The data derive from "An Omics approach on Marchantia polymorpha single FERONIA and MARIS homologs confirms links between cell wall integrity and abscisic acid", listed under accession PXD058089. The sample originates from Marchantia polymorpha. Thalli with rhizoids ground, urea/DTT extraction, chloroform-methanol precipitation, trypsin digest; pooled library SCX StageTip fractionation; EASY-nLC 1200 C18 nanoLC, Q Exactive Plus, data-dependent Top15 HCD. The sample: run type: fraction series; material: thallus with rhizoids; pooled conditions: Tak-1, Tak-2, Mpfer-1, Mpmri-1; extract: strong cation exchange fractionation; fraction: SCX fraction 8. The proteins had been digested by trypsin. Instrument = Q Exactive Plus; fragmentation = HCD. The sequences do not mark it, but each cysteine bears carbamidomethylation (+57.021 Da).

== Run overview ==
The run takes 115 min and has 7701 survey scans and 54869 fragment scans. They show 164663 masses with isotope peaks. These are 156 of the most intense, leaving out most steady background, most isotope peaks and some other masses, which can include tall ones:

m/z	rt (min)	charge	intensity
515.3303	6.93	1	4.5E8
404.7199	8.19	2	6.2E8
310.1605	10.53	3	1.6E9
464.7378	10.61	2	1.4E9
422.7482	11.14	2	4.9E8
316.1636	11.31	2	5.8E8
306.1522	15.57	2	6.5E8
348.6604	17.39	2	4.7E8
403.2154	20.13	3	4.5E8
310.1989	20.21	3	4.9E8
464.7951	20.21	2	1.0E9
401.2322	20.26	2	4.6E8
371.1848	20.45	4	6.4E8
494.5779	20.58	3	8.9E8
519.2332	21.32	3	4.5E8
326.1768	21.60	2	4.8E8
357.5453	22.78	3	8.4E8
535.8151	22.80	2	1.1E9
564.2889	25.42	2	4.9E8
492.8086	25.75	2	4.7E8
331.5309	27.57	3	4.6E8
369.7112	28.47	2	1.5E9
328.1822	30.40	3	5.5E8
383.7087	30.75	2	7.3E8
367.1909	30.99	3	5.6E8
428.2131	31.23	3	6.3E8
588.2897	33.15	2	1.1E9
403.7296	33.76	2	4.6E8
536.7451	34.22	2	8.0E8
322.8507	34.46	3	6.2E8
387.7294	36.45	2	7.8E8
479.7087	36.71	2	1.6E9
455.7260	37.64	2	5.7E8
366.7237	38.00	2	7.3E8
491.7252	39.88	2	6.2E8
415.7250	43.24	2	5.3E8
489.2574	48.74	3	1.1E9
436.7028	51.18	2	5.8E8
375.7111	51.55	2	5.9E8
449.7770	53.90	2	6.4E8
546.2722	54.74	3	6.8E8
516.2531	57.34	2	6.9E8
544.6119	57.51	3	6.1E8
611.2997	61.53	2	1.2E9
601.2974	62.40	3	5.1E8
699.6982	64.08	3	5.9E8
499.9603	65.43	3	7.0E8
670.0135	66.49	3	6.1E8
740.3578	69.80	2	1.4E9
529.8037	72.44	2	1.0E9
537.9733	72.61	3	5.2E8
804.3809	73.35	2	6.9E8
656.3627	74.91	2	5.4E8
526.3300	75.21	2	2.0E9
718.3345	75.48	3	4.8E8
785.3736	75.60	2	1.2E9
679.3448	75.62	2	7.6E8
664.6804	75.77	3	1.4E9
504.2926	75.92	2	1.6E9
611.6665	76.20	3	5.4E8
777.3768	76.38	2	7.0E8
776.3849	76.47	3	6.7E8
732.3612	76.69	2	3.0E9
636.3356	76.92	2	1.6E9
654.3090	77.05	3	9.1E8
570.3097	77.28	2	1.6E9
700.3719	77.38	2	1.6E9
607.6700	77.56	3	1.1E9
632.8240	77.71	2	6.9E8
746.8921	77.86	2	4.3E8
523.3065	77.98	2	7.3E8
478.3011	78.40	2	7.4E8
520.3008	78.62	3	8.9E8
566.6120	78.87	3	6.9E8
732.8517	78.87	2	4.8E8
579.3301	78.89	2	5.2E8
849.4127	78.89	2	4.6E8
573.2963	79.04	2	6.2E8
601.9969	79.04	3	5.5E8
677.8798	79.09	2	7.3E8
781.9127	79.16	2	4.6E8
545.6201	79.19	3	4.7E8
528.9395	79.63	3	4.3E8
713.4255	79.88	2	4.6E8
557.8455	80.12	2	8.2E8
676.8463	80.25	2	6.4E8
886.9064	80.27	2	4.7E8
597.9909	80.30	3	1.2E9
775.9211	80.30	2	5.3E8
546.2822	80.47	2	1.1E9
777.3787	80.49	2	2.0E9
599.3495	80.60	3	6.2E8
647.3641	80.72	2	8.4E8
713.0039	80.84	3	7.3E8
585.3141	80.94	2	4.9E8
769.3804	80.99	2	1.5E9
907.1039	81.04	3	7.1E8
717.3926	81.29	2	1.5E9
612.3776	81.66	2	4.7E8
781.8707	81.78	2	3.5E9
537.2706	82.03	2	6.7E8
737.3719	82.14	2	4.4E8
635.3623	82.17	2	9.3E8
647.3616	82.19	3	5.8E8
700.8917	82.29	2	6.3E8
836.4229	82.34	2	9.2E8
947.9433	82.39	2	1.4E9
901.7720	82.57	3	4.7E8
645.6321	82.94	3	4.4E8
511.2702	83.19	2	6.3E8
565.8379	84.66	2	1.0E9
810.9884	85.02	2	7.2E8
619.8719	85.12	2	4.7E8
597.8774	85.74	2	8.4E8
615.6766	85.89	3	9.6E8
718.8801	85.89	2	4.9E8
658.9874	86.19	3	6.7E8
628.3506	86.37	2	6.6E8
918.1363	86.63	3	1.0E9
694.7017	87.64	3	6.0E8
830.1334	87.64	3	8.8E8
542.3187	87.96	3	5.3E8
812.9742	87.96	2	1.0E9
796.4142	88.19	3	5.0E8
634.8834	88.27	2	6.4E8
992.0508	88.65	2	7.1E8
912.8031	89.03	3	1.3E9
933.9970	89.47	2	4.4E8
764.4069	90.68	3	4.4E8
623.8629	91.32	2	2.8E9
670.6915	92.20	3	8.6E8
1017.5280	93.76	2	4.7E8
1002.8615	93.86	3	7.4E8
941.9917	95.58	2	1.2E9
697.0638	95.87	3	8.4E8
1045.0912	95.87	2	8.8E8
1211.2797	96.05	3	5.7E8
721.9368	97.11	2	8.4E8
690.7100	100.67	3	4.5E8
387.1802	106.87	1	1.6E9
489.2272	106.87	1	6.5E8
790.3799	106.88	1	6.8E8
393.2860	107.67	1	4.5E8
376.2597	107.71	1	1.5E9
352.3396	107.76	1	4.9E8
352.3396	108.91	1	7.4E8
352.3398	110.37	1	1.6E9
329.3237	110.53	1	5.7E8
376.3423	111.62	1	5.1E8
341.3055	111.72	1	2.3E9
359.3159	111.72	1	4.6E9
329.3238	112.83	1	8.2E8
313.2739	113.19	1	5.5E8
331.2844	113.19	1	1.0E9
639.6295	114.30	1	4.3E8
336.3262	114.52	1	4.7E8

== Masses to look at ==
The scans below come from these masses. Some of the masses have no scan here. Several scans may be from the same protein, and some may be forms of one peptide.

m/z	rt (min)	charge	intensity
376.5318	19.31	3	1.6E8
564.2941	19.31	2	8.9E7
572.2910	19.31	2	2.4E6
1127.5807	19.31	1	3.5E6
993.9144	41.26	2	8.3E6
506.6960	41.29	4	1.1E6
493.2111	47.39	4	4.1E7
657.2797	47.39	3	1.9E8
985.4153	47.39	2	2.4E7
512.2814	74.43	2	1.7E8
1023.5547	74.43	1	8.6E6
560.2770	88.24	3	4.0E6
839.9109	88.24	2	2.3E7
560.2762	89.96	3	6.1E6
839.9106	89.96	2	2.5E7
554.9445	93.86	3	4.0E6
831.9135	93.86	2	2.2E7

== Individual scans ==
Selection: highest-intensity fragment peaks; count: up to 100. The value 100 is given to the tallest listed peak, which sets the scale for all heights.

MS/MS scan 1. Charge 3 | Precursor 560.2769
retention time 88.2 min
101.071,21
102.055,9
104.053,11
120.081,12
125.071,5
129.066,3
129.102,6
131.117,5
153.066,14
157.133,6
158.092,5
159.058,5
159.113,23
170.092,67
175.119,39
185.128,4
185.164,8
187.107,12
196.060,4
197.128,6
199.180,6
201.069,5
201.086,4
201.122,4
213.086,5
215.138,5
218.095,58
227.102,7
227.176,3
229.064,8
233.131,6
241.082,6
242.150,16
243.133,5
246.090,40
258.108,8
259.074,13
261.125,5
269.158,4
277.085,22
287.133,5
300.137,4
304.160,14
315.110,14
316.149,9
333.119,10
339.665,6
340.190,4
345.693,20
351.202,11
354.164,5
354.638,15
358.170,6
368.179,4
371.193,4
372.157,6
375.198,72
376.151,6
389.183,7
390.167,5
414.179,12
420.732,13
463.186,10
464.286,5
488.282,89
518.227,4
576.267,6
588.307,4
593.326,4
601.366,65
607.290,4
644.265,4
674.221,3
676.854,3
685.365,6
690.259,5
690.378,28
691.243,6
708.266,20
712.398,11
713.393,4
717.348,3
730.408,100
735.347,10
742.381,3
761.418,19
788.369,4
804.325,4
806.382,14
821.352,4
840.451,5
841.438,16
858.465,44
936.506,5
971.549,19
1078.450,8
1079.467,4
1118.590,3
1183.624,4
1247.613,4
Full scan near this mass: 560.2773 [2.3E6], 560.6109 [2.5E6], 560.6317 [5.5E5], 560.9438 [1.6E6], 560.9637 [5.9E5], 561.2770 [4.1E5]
Peptide candidates: {"NMSVEM[+15.9949]LQELLAER": "very high, 99%"}
Source protein: Peptidase C14 caspase domain-containing protein (AXG93_237s1000, A0A176VKF0)
What each peak is:
Q immonium: 101.071
E immonium: 102.055
M immonium: 104.053
internal LA-CO: 157.133
y1-NH3: 158.092
internal SV-CO: 159.113
y1: 175.119
internal LA: 185.128
internal SV: 187.107
internal LL-CO: 199.180
internal AE: 201.086
internal EL-CO: 215.138
a2: 218.095
internal LL: 227.176
b2-NH3: 229.064
internal M[+15.9949]L-CO: 233.131
internal LQ: 242.150
internal EL: 243.133
b2: 246.090
internal QE: 258.108
internal EM[+15.9949]-H2O: 259.074
internal M[+15.9949]L: 261.125
internal EM[+15.9949]: 277.085
y2-NH3: 287.133
y2: 304.160
b3-H2O: 315.110
internal SVE: 316.149
b3: 333.119
y3-NH3: 358.170
internal LQE: 371.193
internal EM[+15.9949]L-H2O: 372.157
y3: 375.198
internal VEM[+15.9949]: 376.151
internal M[+15.9949]LQ: 389.183
internal EM[+15.9949]L: 390.167
b4-H2O: 414.179
y7-H2O 2+: 420.732
internal SVEM[+15.9949]: 463.186
y4: 488.282
internal EM[+15.9949]LQ: 518.227
y5: 601.366
b6-CH4SO: 644.265
b6-H2O: 690.259
b6-NH3: 691.243
b6: 708.266
y6-H2O: 712.398
y6: 730.408
b7-NH3: 804.325
b7: 821.352
y7-H2O: 840.451
y7-NH3: 841.438
y7: 858.465
y8: 971.549
b9: 1078.450
y9: 1118.590
y10-CH4SO: 1183.624
Probable co-eluting peptide: FAM[+15.9949]LGAAGAIAPEIFGK, charge 3, m/z 560.63; its peaks: y3 351.202, y4 464.286, y5 593.326, b6 607.290, y6 690.378, b8 735.347, y7 761.418, b9 806.382

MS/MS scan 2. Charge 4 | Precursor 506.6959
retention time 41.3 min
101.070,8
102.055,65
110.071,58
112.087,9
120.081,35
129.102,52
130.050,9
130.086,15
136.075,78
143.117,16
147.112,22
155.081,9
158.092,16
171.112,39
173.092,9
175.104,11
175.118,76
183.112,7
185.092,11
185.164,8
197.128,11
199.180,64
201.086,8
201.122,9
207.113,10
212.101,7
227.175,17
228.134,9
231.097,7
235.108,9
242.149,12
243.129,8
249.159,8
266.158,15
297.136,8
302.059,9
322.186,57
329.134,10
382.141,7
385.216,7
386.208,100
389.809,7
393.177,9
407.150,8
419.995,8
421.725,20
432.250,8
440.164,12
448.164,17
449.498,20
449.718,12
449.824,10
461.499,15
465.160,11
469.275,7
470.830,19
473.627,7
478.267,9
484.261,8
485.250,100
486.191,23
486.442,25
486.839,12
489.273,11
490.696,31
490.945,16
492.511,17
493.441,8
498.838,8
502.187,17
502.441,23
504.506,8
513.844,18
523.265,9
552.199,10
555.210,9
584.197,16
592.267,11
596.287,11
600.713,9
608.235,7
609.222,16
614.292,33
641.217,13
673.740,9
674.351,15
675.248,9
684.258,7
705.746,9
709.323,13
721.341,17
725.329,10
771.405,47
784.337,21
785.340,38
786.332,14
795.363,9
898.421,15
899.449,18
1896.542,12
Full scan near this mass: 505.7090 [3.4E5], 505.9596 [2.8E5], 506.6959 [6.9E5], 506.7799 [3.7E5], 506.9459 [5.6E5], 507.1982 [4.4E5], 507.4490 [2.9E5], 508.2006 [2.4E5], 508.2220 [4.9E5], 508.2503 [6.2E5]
Peptide candidates: {"HKM[+15.9949]EDEEVDNEEYFR with a calcium ion in place of two protons (+37.947 Da); the site is not settled": "high, 90%"}
Source protein: Peptidase C14 caspase domain-containing protein (AXG93_237s1000, A0A176VKF0)
What each peak is:
E immonium: 102.055
H immonium: 110.071
R-NH3 immonium: 112.087
F immonium: 120.081
Y immonium: 136.075
y1-NH3: 158.092
y1: 175.118
y3 2+: 243.129
b2: 266.158
y2: 322.186
b5 2+: 329.134
b11 3+: 470.830
y3: 485.250
parent-CH4SO 4+: 490.696
parent-CH4SO 4+ isotope: 490.945
parent-H2O 4+: 502.187
parent-NH3 4+: 502.441
b12 3+: 513.844
y8 2+: 555.210
b9 2+: 584.197
y4-H2O: 596.287
y4: 614.292
b10 2+: 641.217
y10-H2O 2+: 675.248
y10 2+: 684.258
b11 2+: 705.746
y5-H2O: 725.329

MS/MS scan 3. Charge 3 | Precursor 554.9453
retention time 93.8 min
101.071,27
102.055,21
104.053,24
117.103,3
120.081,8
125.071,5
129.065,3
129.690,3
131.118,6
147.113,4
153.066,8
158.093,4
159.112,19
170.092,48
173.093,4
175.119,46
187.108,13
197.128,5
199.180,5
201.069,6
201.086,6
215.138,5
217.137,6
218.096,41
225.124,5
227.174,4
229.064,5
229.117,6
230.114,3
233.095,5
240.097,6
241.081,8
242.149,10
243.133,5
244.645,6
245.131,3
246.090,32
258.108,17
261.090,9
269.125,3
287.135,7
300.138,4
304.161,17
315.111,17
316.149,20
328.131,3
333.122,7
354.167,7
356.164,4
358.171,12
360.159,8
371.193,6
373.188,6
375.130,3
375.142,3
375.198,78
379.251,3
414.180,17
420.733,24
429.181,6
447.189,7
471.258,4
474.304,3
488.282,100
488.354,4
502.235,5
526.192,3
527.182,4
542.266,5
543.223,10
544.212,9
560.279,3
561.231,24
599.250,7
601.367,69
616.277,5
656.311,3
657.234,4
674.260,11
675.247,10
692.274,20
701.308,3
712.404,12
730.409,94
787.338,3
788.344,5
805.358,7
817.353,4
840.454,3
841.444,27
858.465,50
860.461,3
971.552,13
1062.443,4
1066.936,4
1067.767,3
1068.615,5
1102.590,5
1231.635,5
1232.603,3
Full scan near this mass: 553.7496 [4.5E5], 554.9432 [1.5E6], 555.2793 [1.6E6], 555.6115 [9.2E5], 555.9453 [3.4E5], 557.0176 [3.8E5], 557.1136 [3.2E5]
Against scan 1, this peptide measures about 15.99 Da lighter. The peaks in common include scan 1's y1, y2, y3, y4, y5, y6, y7 and y8. Moved by the same mass: scan 1's b6 to 692.274, b7 to 805.358, y9 to 1102.590.
Peptide candidates: {"NMSVEMLQELLAER": "very high, 99%"}
Source protein: Peptidase C14 caspase domain-containing protein (AXG93_237s1000, A0A176VKF0)
What each peak is:
Q immonium: 101.071
E immonium: 102.055
M immonium: 104.053
y1-NH3: 158.093
internal SV-CO: 159.112
internal AE-CO: 173.093
y1: 175.119
internal SV: 187.108
internal LL-CO: 199.180
internal AE: 201.086
internal EL-CO: 215.138
internal ML-CO: 217.137
a2: 218.096
internal EL-H2O: 225.124
internal LL: 227.174
b2-NH3: 229.064
internal VE: 229.117
internal QE-CO: 230.114
internal EM-CO: 233.095
internal QE-H2O: 240.097
internal LQ: 242.149
internal EL: 243.133
y4 2+: 244.645
internal ML: 245.131
b2: 246.090
internal QE: 258.108
internal EM: 261.090
y2-NH3: 287.135
y2: 304.161
b3-H2O: 315.111
internal SVE: 316.149
b3: 333.122
y3-NH3: 358.171
internal VEM: 360.159
internal LQE: 371.193
internal MLQ: 373.188
y3: 375.198
b4-H2O: 414.180
y7-H2O 2+: 420.733
internal MSVE: 447.189
y4-NH3: 471.258
y4: 488.282
internal EMLQ: 502.235
b5-H2O: 543.223
b5-NH3: 544.212
b5: 561.231
y5: 601.367
b6-H2O: 674.260
b6-NH3: 675.247
b6: 692.274
y6-H2O: 712.404
y6: 730.409
b7: 805.358
y7-H2O: 840.454
y7-NH3: 841.444
y7: 858.465
y8: 971.552
y9: 1102.590
y10: 1231.635

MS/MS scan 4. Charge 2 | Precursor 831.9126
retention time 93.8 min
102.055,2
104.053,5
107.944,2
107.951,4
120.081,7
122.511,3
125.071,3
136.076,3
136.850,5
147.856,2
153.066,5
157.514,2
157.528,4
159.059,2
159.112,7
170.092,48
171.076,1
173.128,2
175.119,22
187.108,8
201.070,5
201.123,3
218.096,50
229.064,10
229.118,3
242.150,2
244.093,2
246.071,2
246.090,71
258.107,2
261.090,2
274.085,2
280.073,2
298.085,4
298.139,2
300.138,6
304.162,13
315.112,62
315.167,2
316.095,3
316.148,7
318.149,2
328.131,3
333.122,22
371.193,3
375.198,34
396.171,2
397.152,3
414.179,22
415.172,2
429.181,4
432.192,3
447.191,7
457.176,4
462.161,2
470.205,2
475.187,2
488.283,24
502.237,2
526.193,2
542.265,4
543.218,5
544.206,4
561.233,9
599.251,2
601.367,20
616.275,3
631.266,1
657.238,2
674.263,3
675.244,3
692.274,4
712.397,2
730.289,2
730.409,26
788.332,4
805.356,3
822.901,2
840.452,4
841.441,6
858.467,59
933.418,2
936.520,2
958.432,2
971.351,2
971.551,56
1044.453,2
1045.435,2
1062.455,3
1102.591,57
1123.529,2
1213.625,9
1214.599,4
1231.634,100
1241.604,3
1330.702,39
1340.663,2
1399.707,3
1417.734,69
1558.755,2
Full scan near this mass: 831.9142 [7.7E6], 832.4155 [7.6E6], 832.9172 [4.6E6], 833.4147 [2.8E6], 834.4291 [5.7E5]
The same neutral mass as scan 3, at another charge and at about the same time. Shared peaks include that scan's y3, y4, y5, y6, y7, y8, y9 and y10.
Peptide candidates: {"NMSVEMLQELLAER": "very high, 99%"}
Source protein: Peptidase C14 caspase domain-containing protein (AXG93_237s1000, A0A176VKF0)
What each peak is:
E immonium: 102.055
M immonium: 104.053
internal SV-CO: 159.112
y1: 175.119
internal SV: 187.108
internal VE-CO: 201.123
a2: 218.096
b2-NH3: 229.064
internal VE: 229.118
internal LQ: 242.150
b2: 246.090
internal QE: 258.107
internal EM: 261.090
internal SVE-H2O: 298.139
internal MSV-H2O: 300.138
y2: 304.162
b3-H2O: 315.112
b3-NH3: 316.095
internal SVE: 316.148
internal MSV: 318.149
b3: 333.122
internal LQE: 371.193
y3: 375.198
b4-H2O: 414.179
b4: 432.192
internal MSVE: 447.191
y4: 488.283
b5-H2O: 543.218
b5-NH3: 544.206
b5: 561.233
y5: 601.367
b6-H2O: 674.263
b6-NH3: 675.244
b6: 692.274
y6-H2O: 712.397
y6: 730.409
b7-NH3: 788.332
b7: 805.356
parent-H2O 2+: 822.901
y7-H2O: 840.452
y7-NH3: 841.441
y7: 858.467
b8: 933.418
y8: 971.551
b9-H2O: 1044.453
b9-NH3: 1045.435
b9: 1062.455
y9: 1102.591
y10-H2O: 1213.625
y10-NH3: 1214.599
y10: 1231.634
y11: 1330.702
y12: 1417.734

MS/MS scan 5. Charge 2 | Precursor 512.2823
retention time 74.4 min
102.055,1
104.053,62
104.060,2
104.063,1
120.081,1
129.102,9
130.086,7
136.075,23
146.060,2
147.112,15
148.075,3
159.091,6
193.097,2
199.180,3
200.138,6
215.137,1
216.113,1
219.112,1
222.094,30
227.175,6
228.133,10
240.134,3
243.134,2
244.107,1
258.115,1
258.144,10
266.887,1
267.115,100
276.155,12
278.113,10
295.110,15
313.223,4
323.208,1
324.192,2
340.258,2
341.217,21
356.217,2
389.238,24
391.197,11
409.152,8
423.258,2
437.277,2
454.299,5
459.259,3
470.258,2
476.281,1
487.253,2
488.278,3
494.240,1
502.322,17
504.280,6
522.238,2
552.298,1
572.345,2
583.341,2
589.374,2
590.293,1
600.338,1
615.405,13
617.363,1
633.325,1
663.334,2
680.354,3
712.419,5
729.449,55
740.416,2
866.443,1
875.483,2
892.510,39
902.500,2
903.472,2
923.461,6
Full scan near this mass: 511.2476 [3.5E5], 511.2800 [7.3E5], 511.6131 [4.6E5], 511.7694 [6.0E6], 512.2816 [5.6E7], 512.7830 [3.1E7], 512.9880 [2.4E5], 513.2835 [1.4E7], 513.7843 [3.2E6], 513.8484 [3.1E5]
Peptide candidates: {"MYNLLLEK": "very high, 99%"}
Source protein: Peptidase C14 caspase domain-containing protein (AXG93_237s1000, A0A176VKF0)
What each peak is:
E immonium: 102.055
M immonium: 104.053
y1-H2O: 129.102
y1-NH3: 130.086
Y immonium: 136.075
y1: 147.112
internal LL-CO: 199.180
internal NL-CO: 200.138
internal LE-CO: 215.137
internal LL: 227.175
internal NL: 228.133
internal LE: 243.134
y2-H2O: 258.144
a2: 267.115
y2: 276.155
internal YN: 278.113
b2: 295.110
internal LLL: 340.258
internal NLL: 341.217
internal LLE: 356.217
y3: 389.238
internal YNL: 391.197
b3: 409.152
internal NLLL: 454.299
a4: 494.240
y4: 502.322
internal YNLL: 504.280
b4: 522.238
y5: 615.405
y6-NH3: 712.419
y6: 729.449
y7-NH3: 875.483
y7: 892.510

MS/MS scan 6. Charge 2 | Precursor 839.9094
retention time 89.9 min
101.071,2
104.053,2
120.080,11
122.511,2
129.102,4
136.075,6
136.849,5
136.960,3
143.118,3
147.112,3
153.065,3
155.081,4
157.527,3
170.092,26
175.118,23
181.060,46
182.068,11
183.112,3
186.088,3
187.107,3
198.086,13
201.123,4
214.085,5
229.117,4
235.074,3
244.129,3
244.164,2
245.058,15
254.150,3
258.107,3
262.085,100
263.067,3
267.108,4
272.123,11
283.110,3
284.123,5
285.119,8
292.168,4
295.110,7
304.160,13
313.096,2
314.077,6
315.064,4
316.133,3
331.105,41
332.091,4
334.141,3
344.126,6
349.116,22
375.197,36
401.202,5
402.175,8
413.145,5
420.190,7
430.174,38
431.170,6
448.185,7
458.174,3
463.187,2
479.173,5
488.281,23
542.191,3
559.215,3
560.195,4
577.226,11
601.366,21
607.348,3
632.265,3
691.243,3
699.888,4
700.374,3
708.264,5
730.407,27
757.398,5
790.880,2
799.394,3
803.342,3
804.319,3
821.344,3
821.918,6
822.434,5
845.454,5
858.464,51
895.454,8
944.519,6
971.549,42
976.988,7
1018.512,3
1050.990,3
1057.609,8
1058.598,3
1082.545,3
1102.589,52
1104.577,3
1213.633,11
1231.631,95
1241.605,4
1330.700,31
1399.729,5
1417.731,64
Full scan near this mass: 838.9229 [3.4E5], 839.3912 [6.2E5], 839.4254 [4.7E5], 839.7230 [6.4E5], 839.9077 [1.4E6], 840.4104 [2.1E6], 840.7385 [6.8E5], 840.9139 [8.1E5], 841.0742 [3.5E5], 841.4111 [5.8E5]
The same neutral mass as scan 1, in a different charge state, but 2 min later. A modification may sit on another residue here, which would move the fragments between the two sites. The peaks in common include that scan's y1, y2, y3, y4, y5, y6, y7 and y8.
Peptide candidates: {"NM[+15.9949]SVEMLQELLAER": "very high, 99%"}
Source protein: Peptidase C14 caspase domain-containing protein (AXG93_237s1000, A0A176VKF0)
What each peak is:
Q immonium: 101.071
M immonium: 104.053
y1: 175.118
internal SV: 187.107
b2-CH4SO: 198.086
internal VE-CO: 201.123
internal VE: 229.117
internal M[+15.9949]S: 235.074
b2-NH3: 245.058
internal QE: 258.107
b2: 262.085
b3-CH4SO: 285.119
y2: 304.160
internal M[+15.9949]SV-H2O: 316.133
b3-H2O: 331.105
b3-NH3: 332.091
internal M[+15.9949]SV: 334.141
b3: 349.116
y3: 375.197
a4: 420.190
b4-H2O: 430.174
b4: 448.185
internal M[+15.9949]SVE: 463.187
y4: 488.281
b5-H2O: 559.215
b5-NH3: 560.195
b5: 577.226
y5: 601.366
b6-NH3: 691.243
b6: 708.264
y6: 730.407
b7-H2O: 803.342
b7-NH3: 804.319
b7: 821.344
y7: 858.464
y8: 971.549
y9: 1102.589
y10: 1231.631
y11: 1330.700
y12-H2O: 1399.729
y12: 1417.731

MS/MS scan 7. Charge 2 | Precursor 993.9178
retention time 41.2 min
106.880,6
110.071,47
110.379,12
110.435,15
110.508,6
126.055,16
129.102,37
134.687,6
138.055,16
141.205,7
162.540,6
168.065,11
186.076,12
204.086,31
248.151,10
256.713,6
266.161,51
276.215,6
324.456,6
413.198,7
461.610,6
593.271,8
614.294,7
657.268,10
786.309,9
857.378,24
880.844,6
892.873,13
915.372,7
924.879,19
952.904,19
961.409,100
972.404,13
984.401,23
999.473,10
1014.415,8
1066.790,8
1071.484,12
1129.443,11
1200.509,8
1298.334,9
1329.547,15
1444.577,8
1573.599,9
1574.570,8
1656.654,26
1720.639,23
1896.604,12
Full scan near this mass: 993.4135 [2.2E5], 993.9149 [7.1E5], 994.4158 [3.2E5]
Peptide candidates: {"HKM[+15.9949]EDEEVDNEEYFR with an M+1 precursor": "very high, 99%"}
Source protein: Peptidase C14 caspase domain-containing protein (AXG93_237s1000, A0A176VKF0)
What each peak is:
H immonium: 110.071
b2-H2O: 248.151
b2: 266.161
b3: 413.198
y4: 614.294
b5: 657.268
b6: 786.309
y6: 857.378
y14 2+: 924.879
parent-CH4SO 2+: 961.409
y7: 972.404
parent-H2O 2+: 984.401
b8: 1014.415
y8: 1071.484
b9: 1129.443
y9: 1200.509
y10: 1329.547
y11: 1444.577
y12: 1573.599
y13-CH4SO: 1656.654
y13: 1720.639

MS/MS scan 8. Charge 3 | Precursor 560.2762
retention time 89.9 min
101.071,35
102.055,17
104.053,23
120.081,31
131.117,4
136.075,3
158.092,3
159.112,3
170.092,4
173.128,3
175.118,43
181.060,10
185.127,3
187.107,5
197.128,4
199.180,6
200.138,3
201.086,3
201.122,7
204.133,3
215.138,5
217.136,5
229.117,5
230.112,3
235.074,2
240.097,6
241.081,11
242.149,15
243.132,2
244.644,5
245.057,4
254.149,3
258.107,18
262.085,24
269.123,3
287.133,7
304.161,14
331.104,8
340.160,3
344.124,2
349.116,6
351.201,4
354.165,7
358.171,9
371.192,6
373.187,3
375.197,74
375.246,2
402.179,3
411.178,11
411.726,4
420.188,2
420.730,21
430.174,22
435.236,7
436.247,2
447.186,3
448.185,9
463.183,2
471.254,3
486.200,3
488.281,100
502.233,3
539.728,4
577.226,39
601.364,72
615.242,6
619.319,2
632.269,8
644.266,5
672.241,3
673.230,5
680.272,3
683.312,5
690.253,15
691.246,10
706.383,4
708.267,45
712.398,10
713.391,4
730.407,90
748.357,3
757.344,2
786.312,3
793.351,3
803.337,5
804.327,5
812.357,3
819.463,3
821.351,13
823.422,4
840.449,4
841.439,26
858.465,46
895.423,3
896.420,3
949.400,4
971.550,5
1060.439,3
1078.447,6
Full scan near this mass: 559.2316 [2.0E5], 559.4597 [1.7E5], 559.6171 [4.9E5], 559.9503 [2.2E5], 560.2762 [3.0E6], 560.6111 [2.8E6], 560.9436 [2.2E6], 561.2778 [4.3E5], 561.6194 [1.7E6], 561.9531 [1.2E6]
Same precursor as scan 1, but 2 min later. A modification may sit on another residue here, which would move the fragments between the two sites. The peaks in common include scan 1's y1, y2, y3, y4, y5, y6, y7 and y8.
Peptide candidates: {"NM[+15.9949]SVEMLQELLAER": "very high, 99%"}
Source protein: Peptidase C14 caspase domain-containing protein (AXG93_237s1000, A0A176VKF0)
What each peak is:
Q immonium: 101.071
E immonium: 102.055
M immonium: 104.053
y1-NH3: 158.092
internal SV-CO: 159.112
y1: 175.118
internal LA: 185.127
internal SV: 187.107
internal AE: 201.086
internal VE-CO: 201.122
internal EL-CO: 215.138
internal VE: 229.117
internal QE-CO: 230.112
internal M[+15.9949]S: 235.074
internal QE-H2O: 240.097
internal LQ: 242.149
internal EL: 243.132
y4 2+: 244.644
b2-NH3: 245.057
internal QE: 258.107
b2: 262.085
y2-NH3: 287.133
y2: 304.161
b3-H2O: 331.104
b3: 349.116
y3-NH3: 358.171
internal LQE: 371.192
internal MLQ: 373.187
y3: 375.197
a4: 420.188
y7-H2O 2+: 420.730
b4-H2O: 430.174
internal SVEM: 447.186
b4: 448.185
internal M[+15.9949]SVE: 463.183
y4-NH3: 471.254
y4: 488.281
internal EMLQ: 502.233
b5: 577.226
y5: 601.364
b6-CH4SO: 644.266
a6: 680.272
b6-H2O: 690.253
b6-NH3: 691.246
b6: 708.267
y6-H2O: 712.398
y6: 730.407
a7: 793.351
b7-H2O: 803.337
b7-NH3: 804.327
b7: 821.351
y7-H2O: 840.449
y7-NH3: 841.439
y7: 858.465
b8: 949.400
y8: 971.550
b9-H2O: 1060.439
b9: 1078.447

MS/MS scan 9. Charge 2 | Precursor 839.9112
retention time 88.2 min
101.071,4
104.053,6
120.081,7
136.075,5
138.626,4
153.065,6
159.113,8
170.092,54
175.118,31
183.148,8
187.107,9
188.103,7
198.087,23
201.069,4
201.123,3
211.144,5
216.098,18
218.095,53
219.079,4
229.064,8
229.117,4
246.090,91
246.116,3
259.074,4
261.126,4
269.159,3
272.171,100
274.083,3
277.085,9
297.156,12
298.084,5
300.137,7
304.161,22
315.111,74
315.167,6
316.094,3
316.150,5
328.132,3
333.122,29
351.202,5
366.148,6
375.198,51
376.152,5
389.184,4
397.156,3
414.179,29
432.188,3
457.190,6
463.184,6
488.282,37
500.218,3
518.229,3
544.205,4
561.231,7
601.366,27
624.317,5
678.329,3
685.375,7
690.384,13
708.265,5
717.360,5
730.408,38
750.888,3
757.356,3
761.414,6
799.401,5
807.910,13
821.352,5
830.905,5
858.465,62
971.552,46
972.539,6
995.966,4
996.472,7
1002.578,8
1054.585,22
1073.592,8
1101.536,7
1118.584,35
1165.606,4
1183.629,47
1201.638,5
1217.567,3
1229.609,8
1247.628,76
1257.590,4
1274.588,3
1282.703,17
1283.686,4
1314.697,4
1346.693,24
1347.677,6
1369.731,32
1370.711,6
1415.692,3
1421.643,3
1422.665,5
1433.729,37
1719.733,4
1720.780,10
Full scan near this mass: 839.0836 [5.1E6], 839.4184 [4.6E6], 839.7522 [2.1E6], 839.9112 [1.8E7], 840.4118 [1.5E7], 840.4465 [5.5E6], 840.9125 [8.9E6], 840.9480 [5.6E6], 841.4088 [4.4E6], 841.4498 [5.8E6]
The same neutral mass as scan 1, in a different charge state and at about the same time. The peaks in common include that scan's y2, y3, y4, y5, y6, y7, y8 and y9.
Peptide candidates: {"NMSVEM[+15.9949]LQELLAER": "very high, 99%"}
Source protein: Peptidase C14 caspase domain-containing protein (AXG93_237s1000, A0A176VKF0)
What each peak is:
Q immonium: 101.071
M immonium: 104.053
internal SV-CO: 159.113
y1: 175.118
internal SV: 187.107
internal MS-H2O: 201.069
internal VE-CO: 201.123
a2: 218.095
internal MS: 219.079
b2-NH3: 229.064
internal VE: 229.117
b2: 246.090
internal EM[+15.9949]-H2O: 259.074
internal M[+15.9949]L: 261.126
internal EM[+15.9949]: 277.085
y2: 304.161
b3-H2O: 315.111
b3-NH3: 316.094
internal SVE: 316.150
b3: 333.122
y3: 375.198
internal VEM[+15.9949]: 376.152
internal M[+15.9949]LQ: 389.184
b4-H2O: 414.179
b4: 432.188
internal SVEM[+15.9949]: 463.184
y4: 488.282
internal EM[+15.9949]LQ: 518.229
b5-NH3: 544.205
b5: 561.231
y5: 601.366
y10 2+: 624.317
b6: 708.265
y6: 730.408
b7-CH4SO: 757.356
parent-CH4SO 2+: 807.910
b7: 821.352
parent-H2O 2+: 830.905
y7: 858.465
y8: 971.552
y9-CH4SO: 1054.585
y9: 1118.584
y10-CH4SO: 1183.629
y10-H2O: 1229.609
y10: 1247.628
y11-CH4SO: 1282.703
y11: 1346.693
y12-CH4SO: 1369.731
y12: 1433.729
Probable co-eluting peptide: FAM[+15.9949]LGAAGAIAPEIFGK, charge 2, m/z 840.45; its peaks: y3 351.202, b3 366.148, b7 678.329, y6 690.384, y7 761.414, y11 1073.592

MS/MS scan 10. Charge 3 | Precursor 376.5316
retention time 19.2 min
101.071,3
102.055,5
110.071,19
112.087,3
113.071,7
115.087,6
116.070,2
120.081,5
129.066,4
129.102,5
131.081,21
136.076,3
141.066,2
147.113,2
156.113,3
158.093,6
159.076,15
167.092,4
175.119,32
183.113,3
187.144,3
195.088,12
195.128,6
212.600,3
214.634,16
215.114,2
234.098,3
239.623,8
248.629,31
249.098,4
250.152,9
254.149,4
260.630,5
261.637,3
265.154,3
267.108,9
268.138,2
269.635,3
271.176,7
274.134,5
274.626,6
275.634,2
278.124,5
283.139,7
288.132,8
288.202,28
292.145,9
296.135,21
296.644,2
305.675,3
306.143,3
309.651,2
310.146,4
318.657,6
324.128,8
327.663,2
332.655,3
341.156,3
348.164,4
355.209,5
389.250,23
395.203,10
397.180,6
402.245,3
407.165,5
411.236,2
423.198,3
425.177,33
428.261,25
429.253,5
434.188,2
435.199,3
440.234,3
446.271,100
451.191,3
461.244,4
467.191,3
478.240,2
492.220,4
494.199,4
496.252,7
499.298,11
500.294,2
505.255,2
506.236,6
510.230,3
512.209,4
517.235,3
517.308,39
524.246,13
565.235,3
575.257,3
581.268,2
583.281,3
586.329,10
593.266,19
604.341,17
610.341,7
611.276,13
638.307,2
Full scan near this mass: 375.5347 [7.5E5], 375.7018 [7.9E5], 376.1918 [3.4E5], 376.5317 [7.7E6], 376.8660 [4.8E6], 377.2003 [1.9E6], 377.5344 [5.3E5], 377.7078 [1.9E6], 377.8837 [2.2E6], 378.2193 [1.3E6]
Peptide candidates: {"TGHEVSAGTIR": "very high, 99%"}
Source protein: Peptidase C14 caspase domain-containing protein (AXG93_237s1000, A0A176VKF0)
What each peak is:
internal AG-CO: 101.071
E immonium: 102.055
H immonium: 110.071
R-NH3 immonium: 112.087
internal AG: 129.066
a2: 131.081
b2-H2O: 141.066
y1-NH3: 158.093
b2: 159.076
internal GH-CO: 167.092
y1: 175.119
internal GH: 195.088
y3 2+: 195.128
y4-H2O 2+: 214.634
internal HE-H2O: 249.098
y5-H2O 2+: 250.152
internal HE: 267.108
a3: 268.138
y2-NH3: 271.176
b3-H2O: 278.124
y2: 288.202
b3: 296.135
b6 2+: 306.143
internal GHE: 324.128
b7-H2O 2+: 332.655
y3: 389.250
a4: 397.180
b4-H2O: 407.165
internal GHEV: 423.198
b4: 425.177
y4-H2O: 428.261
y4: 446.271
a5: 496.252
y5-H2O: 499.298
y10-NH3 2+: 505.255
b5-H2O: 506.236
y5: 517.308
b5: 524.246
a6: 583.281
y6-H2O: 586.329
b6-H2O: 593.266
y6: 604.341
b6: 611.276

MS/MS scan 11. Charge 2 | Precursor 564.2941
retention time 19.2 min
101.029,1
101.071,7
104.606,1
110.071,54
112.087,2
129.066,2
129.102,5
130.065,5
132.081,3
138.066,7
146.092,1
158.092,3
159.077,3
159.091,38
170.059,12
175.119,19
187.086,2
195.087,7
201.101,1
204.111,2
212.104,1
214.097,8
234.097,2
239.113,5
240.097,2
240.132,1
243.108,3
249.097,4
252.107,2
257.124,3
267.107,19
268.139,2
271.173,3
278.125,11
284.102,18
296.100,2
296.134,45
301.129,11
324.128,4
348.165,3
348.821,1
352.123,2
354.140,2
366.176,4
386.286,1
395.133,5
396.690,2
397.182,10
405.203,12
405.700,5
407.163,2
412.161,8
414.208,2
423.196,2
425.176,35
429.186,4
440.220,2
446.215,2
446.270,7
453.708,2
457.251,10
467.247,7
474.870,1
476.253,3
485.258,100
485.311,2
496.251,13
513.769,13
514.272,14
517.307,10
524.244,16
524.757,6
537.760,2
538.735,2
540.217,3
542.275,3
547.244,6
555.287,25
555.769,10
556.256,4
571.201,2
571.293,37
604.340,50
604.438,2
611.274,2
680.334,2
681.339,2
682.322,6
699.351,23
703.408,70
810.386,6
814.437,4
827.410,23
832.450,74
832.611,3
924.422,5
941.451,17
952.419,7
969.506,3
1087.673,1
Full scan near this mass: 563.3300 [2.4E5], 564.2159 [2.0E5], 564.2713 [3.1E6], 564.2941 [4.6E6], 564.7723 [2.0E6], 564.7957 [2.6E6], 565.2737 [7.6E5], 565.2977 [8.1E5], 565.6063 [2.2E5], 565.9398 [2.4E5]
Same neutral mass as scan 10, at another charge and at about the same time. The peaks in common include scan 10's b3, b4, b5, b6, y1, y4, y5 and y6.
Peptide candidates: {"TGHEVSAGTIR": "very high, 99%"}
Source protein: Peptidase C14 caspase domain-containing protein (AXG93_237s1000, A0A176VKF0)
What each peak is:
internal AG-CO: 101.071
H immonium: 110.071
R-NH3 immonium: 112.087
internal AG: 129.066
y1-NH3: 158.092
b2: 159.077
y1: 175.119
internal GH: 195.087
internal HE-CO: 239.113
internal HE-H2O: 249.097
internal HE: 267.107
a3: 268.139
y2-NH3: 271.173
b3-H2O: 278.125
b3: 296.134
internal GHE: 324.128
internal HEV-H2O: 348.165
internal HEV: 366.176
a4: 397.182
b4-H2O: 407.163
internal GHEV: 423.196
b4: 425.176
y4: 446.270
y9-H2O 2+: 476.253
y9 2+: 485.258
a5: 496.251
y10 2+: 513.769
y5: 517.307
b5: 524.244
parent-H2O 2+: 555.287
y6: 604.340
b6: 611.274
y7: 703.408
y8-H2O: 814.437
y8: 832.450
y9: 969.506
Probable co-eluting peptide: WNQQGGPGQR, charge 2, m/z 564.27; its peaks: b2 301.129, b3 429.186, y4 457.251, y5 514.272, y6 571.293, y7 699.351, y8 827.410, y9 941.451

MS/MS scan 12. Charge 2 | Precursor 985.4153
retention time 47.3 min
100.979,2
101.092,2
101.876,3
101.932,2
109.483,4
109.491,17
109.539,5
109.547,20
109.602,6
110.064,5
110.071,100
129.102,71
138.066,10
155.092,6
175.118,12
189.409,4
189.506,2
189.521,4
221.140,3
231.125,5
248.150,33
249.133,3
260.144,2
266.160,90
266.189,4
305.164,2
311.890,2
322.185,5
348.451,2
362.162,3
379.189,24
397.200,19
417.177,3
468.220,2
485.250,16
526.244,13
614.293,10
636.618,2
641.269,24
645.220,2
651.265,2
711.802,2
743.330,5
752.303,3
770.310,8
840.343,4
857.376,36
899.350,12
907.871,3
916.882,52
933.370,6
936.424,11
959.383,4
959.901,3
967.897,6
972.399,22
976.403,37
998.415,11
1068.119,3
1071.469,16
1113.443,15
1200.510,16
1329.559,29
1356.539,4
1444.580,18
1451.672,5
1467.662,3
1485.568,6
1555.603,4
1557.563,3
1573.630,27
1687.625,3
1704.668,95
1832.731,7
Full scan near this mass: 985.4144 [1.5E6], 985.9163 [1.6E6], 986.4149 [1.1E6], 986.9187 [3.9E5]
Against scan 2, the neutral mass is about 53.94 Da lighter. Shared peaks include scan 2's b2, y1, y2, y3 and y4.
Peptide candidates: {"HKMEDEEVDNEEYFR": "very high, 99%"}
Source protein: Peptidase C14 caspase domain-containing protein (AXG93_237s1000, A0A176VKF0)
What each peak is:
H immonium: 110.071
y1: 175.118
b2-H2O: 248.150
b2-NH3: 249.133
internal KM: 260.144
b2: 266.160
y2-NH3: 305.164
y2: 322.185
b3-H2O: 379.189
b3: 397.200
y3-NH3: 468.220
y3: 485.250
b4: 526.244
y4: 614.293
b5: 641.269
y5: 743.330
b6-H2O: 752.303
b6: 770.310
y6-NH3: 840.343
y6: 857.376
b7: 899.350
y14-H2O 2+: 907.871
y14 2+: 916.882
y7: 972.399
parent-H2O 2+: 976.403
b8: 998.415
y8: 1071.469
b9: 1113.443
y9: 1200.510
y10: 1329.559
b11: 1356.539
y11: 1444.580
b12: 1485.568
y12-H2O: 1555.603
y12: 1573.630
y13-NH3: 1687.625
y13: 1704.668
y14: 1832.731

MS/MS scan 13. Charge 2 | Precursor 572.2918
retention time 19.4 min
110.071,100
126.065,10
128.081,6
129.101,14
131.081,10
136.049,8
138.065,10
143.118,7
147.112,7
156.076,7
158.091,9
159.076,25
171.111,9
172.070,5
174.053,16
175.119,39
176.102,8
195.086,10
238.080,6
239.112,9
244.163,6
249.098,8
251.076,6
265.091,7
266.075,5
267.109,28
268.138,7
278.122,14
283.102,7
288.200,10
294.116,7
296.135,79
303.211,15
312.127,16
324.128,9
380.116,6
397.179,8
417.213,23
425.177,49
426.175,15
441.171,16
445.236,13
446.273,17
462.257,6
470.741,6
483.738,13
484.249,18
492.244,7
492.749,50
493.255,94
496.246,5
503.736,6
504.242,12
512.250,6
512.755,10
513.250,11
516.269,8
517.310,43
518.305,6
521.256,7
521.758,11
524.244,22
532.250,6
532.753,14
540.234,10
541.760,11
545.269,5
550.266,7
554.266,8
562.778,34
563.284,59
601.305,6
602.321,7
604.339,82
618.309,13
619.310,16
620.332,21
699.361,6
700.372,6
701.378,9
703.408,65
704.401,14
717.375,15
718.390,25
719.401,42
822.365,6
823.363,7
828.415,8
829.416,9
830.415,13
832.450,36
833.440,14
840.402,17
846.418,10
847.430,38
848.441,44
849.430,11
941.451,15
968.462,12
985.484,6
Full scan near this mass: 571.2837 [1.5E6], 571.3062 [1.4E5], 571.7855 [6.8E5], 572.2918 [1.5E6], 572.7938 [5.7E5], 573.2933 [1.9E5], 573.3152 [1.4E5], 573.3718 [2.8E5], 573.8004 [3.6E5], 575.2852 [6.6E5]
Compared with scan 11, the neutral mass is about 16.00 Da heavier. Recurring here: scan 11's b2, y1, y4, y5, y6, y7 and y8. Shifted by that mass, divided by the ion's charge: that scan's b3 to 312.127, b4 to 441.171, b5 to 540.234, y9 2+ to 493.255.
Peptide candidates: {"TGH[+15.9949]EVSAGTIR": "low, 60%"}
Source protein: Peptidase C14 caspase domain-containing protein (AXG93_237s1000, A0A176VKF0), if the peptide is right
What each peak is:
H immonium: 110.071
a2: 131.081
y1-NH3: 158.091
b2: 159.076
y1: 175.119
y2: 288.200
b3-H2O: 294.116
b3: 312.127
b4: 441.171
y4: 446.273
y9-H2O 2+: 484.249
y9 2+: 493.255
y10-H2O 2+: 512.755
y10-NH3 2+: 513.250
y5: 517.310
b5: 540.234
parent-H2O 2+: 563.284
y6: 604.339
y7: 703.408
y8: 832.450

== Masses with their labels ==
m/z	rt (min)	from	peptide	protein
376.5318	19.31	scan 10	TGHEVSAGTIR	Peptidase C14 caspase domain-containing protein (A0A176VKF0)
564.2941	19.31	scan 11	TGHEVSAGTIR	Peptidase C14 caspase domain-containing protein (A0A176VKF0)
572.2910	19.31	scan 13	TGH[+15.9949]EVSAGTIR (uncertain)	Peptidase C14 caspase domain-containing protein (A0A176VKF0), if the peptide is right
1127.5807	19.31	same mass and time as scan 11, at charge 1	TGHEVSAGTIR	Peptidase C14 caspase domain-containing protein (A0A176VKF0)
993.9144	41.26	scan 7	HKM[+15.9949]EDEEVDNEEYFR with an M+1 precursor	Peptidase C14 caspase domain-containing protein (A0A176VKF0)
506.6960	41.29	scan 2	HKM[+15.9949]EDEEVDNEEYFR, carrying a calcium ion in place of two protons (+37.947 Da) at an undetermined site	Peptidase C14 caspase domain-containing protein (A0A176VKF0)
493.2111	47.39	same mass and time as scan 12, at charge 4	HKMEDEEVDNEEYFR	Peptidase C14 caspase domain-containing protein (A0A176VKF0)
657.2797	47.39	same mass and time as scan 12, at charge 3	HKMEDEEVDNEEYFR	Peptidase C14 caspase domain-containing protein (A0A176VKF0)
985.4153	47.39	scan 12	HKMEDEEVDNEEYFR	Peptidase C14 caspase domain-containing protein (A0A176VKF0)
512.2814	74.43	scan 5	MYNLLLEK	Peptidase C14 caspase domain-containing protein (A0A176VKF0)
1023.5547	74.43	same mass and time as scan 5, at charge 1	MYNLLLEK	Peptidase C14 caspase domain-containing protein (A0A176VKF0)
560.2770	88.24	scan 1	NMSVEM[+15.9949]LQELLAER	Peptidase C14 caspase domain-containing protein (A0A176VKF0)
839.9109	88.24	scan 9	NMSVEM[+15.9949]LQELLAER	Peptidase C14 caspase domain-containing protein (A0A176VKF0)
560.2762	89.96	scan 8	NM[+15.9949]SVEMLQELLAER	Peptidase C14 caspase domain-containing protein (A0A176VKF0)
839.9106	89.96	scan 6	NM[+15.9949]SVEMLQELLAER	Peptidase C14 caspase domain-containing protein (A0A176VKF0)
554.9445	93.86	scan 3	NMSVEMLQELLAER	Peptidase C14 caspase domain-containing protein (A0A176VKF0)
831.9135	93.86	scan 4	NMSVEMLQELLAER	Peptidase C14 caspase domain-containing protein (A0A176VKF0)

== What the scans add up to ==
- Scans 1, 2, 3, 4, 5, 6, 7, 8, 9, 10, 11 and 12: 4 peptides of Peptidase C14 caspase domain-containing protein (AXG93_237s1000, A0A176VKF0). These scans cover residues 29-36, 185-209 and 261-275 of its 389 residues. Scan 13 may belong here too.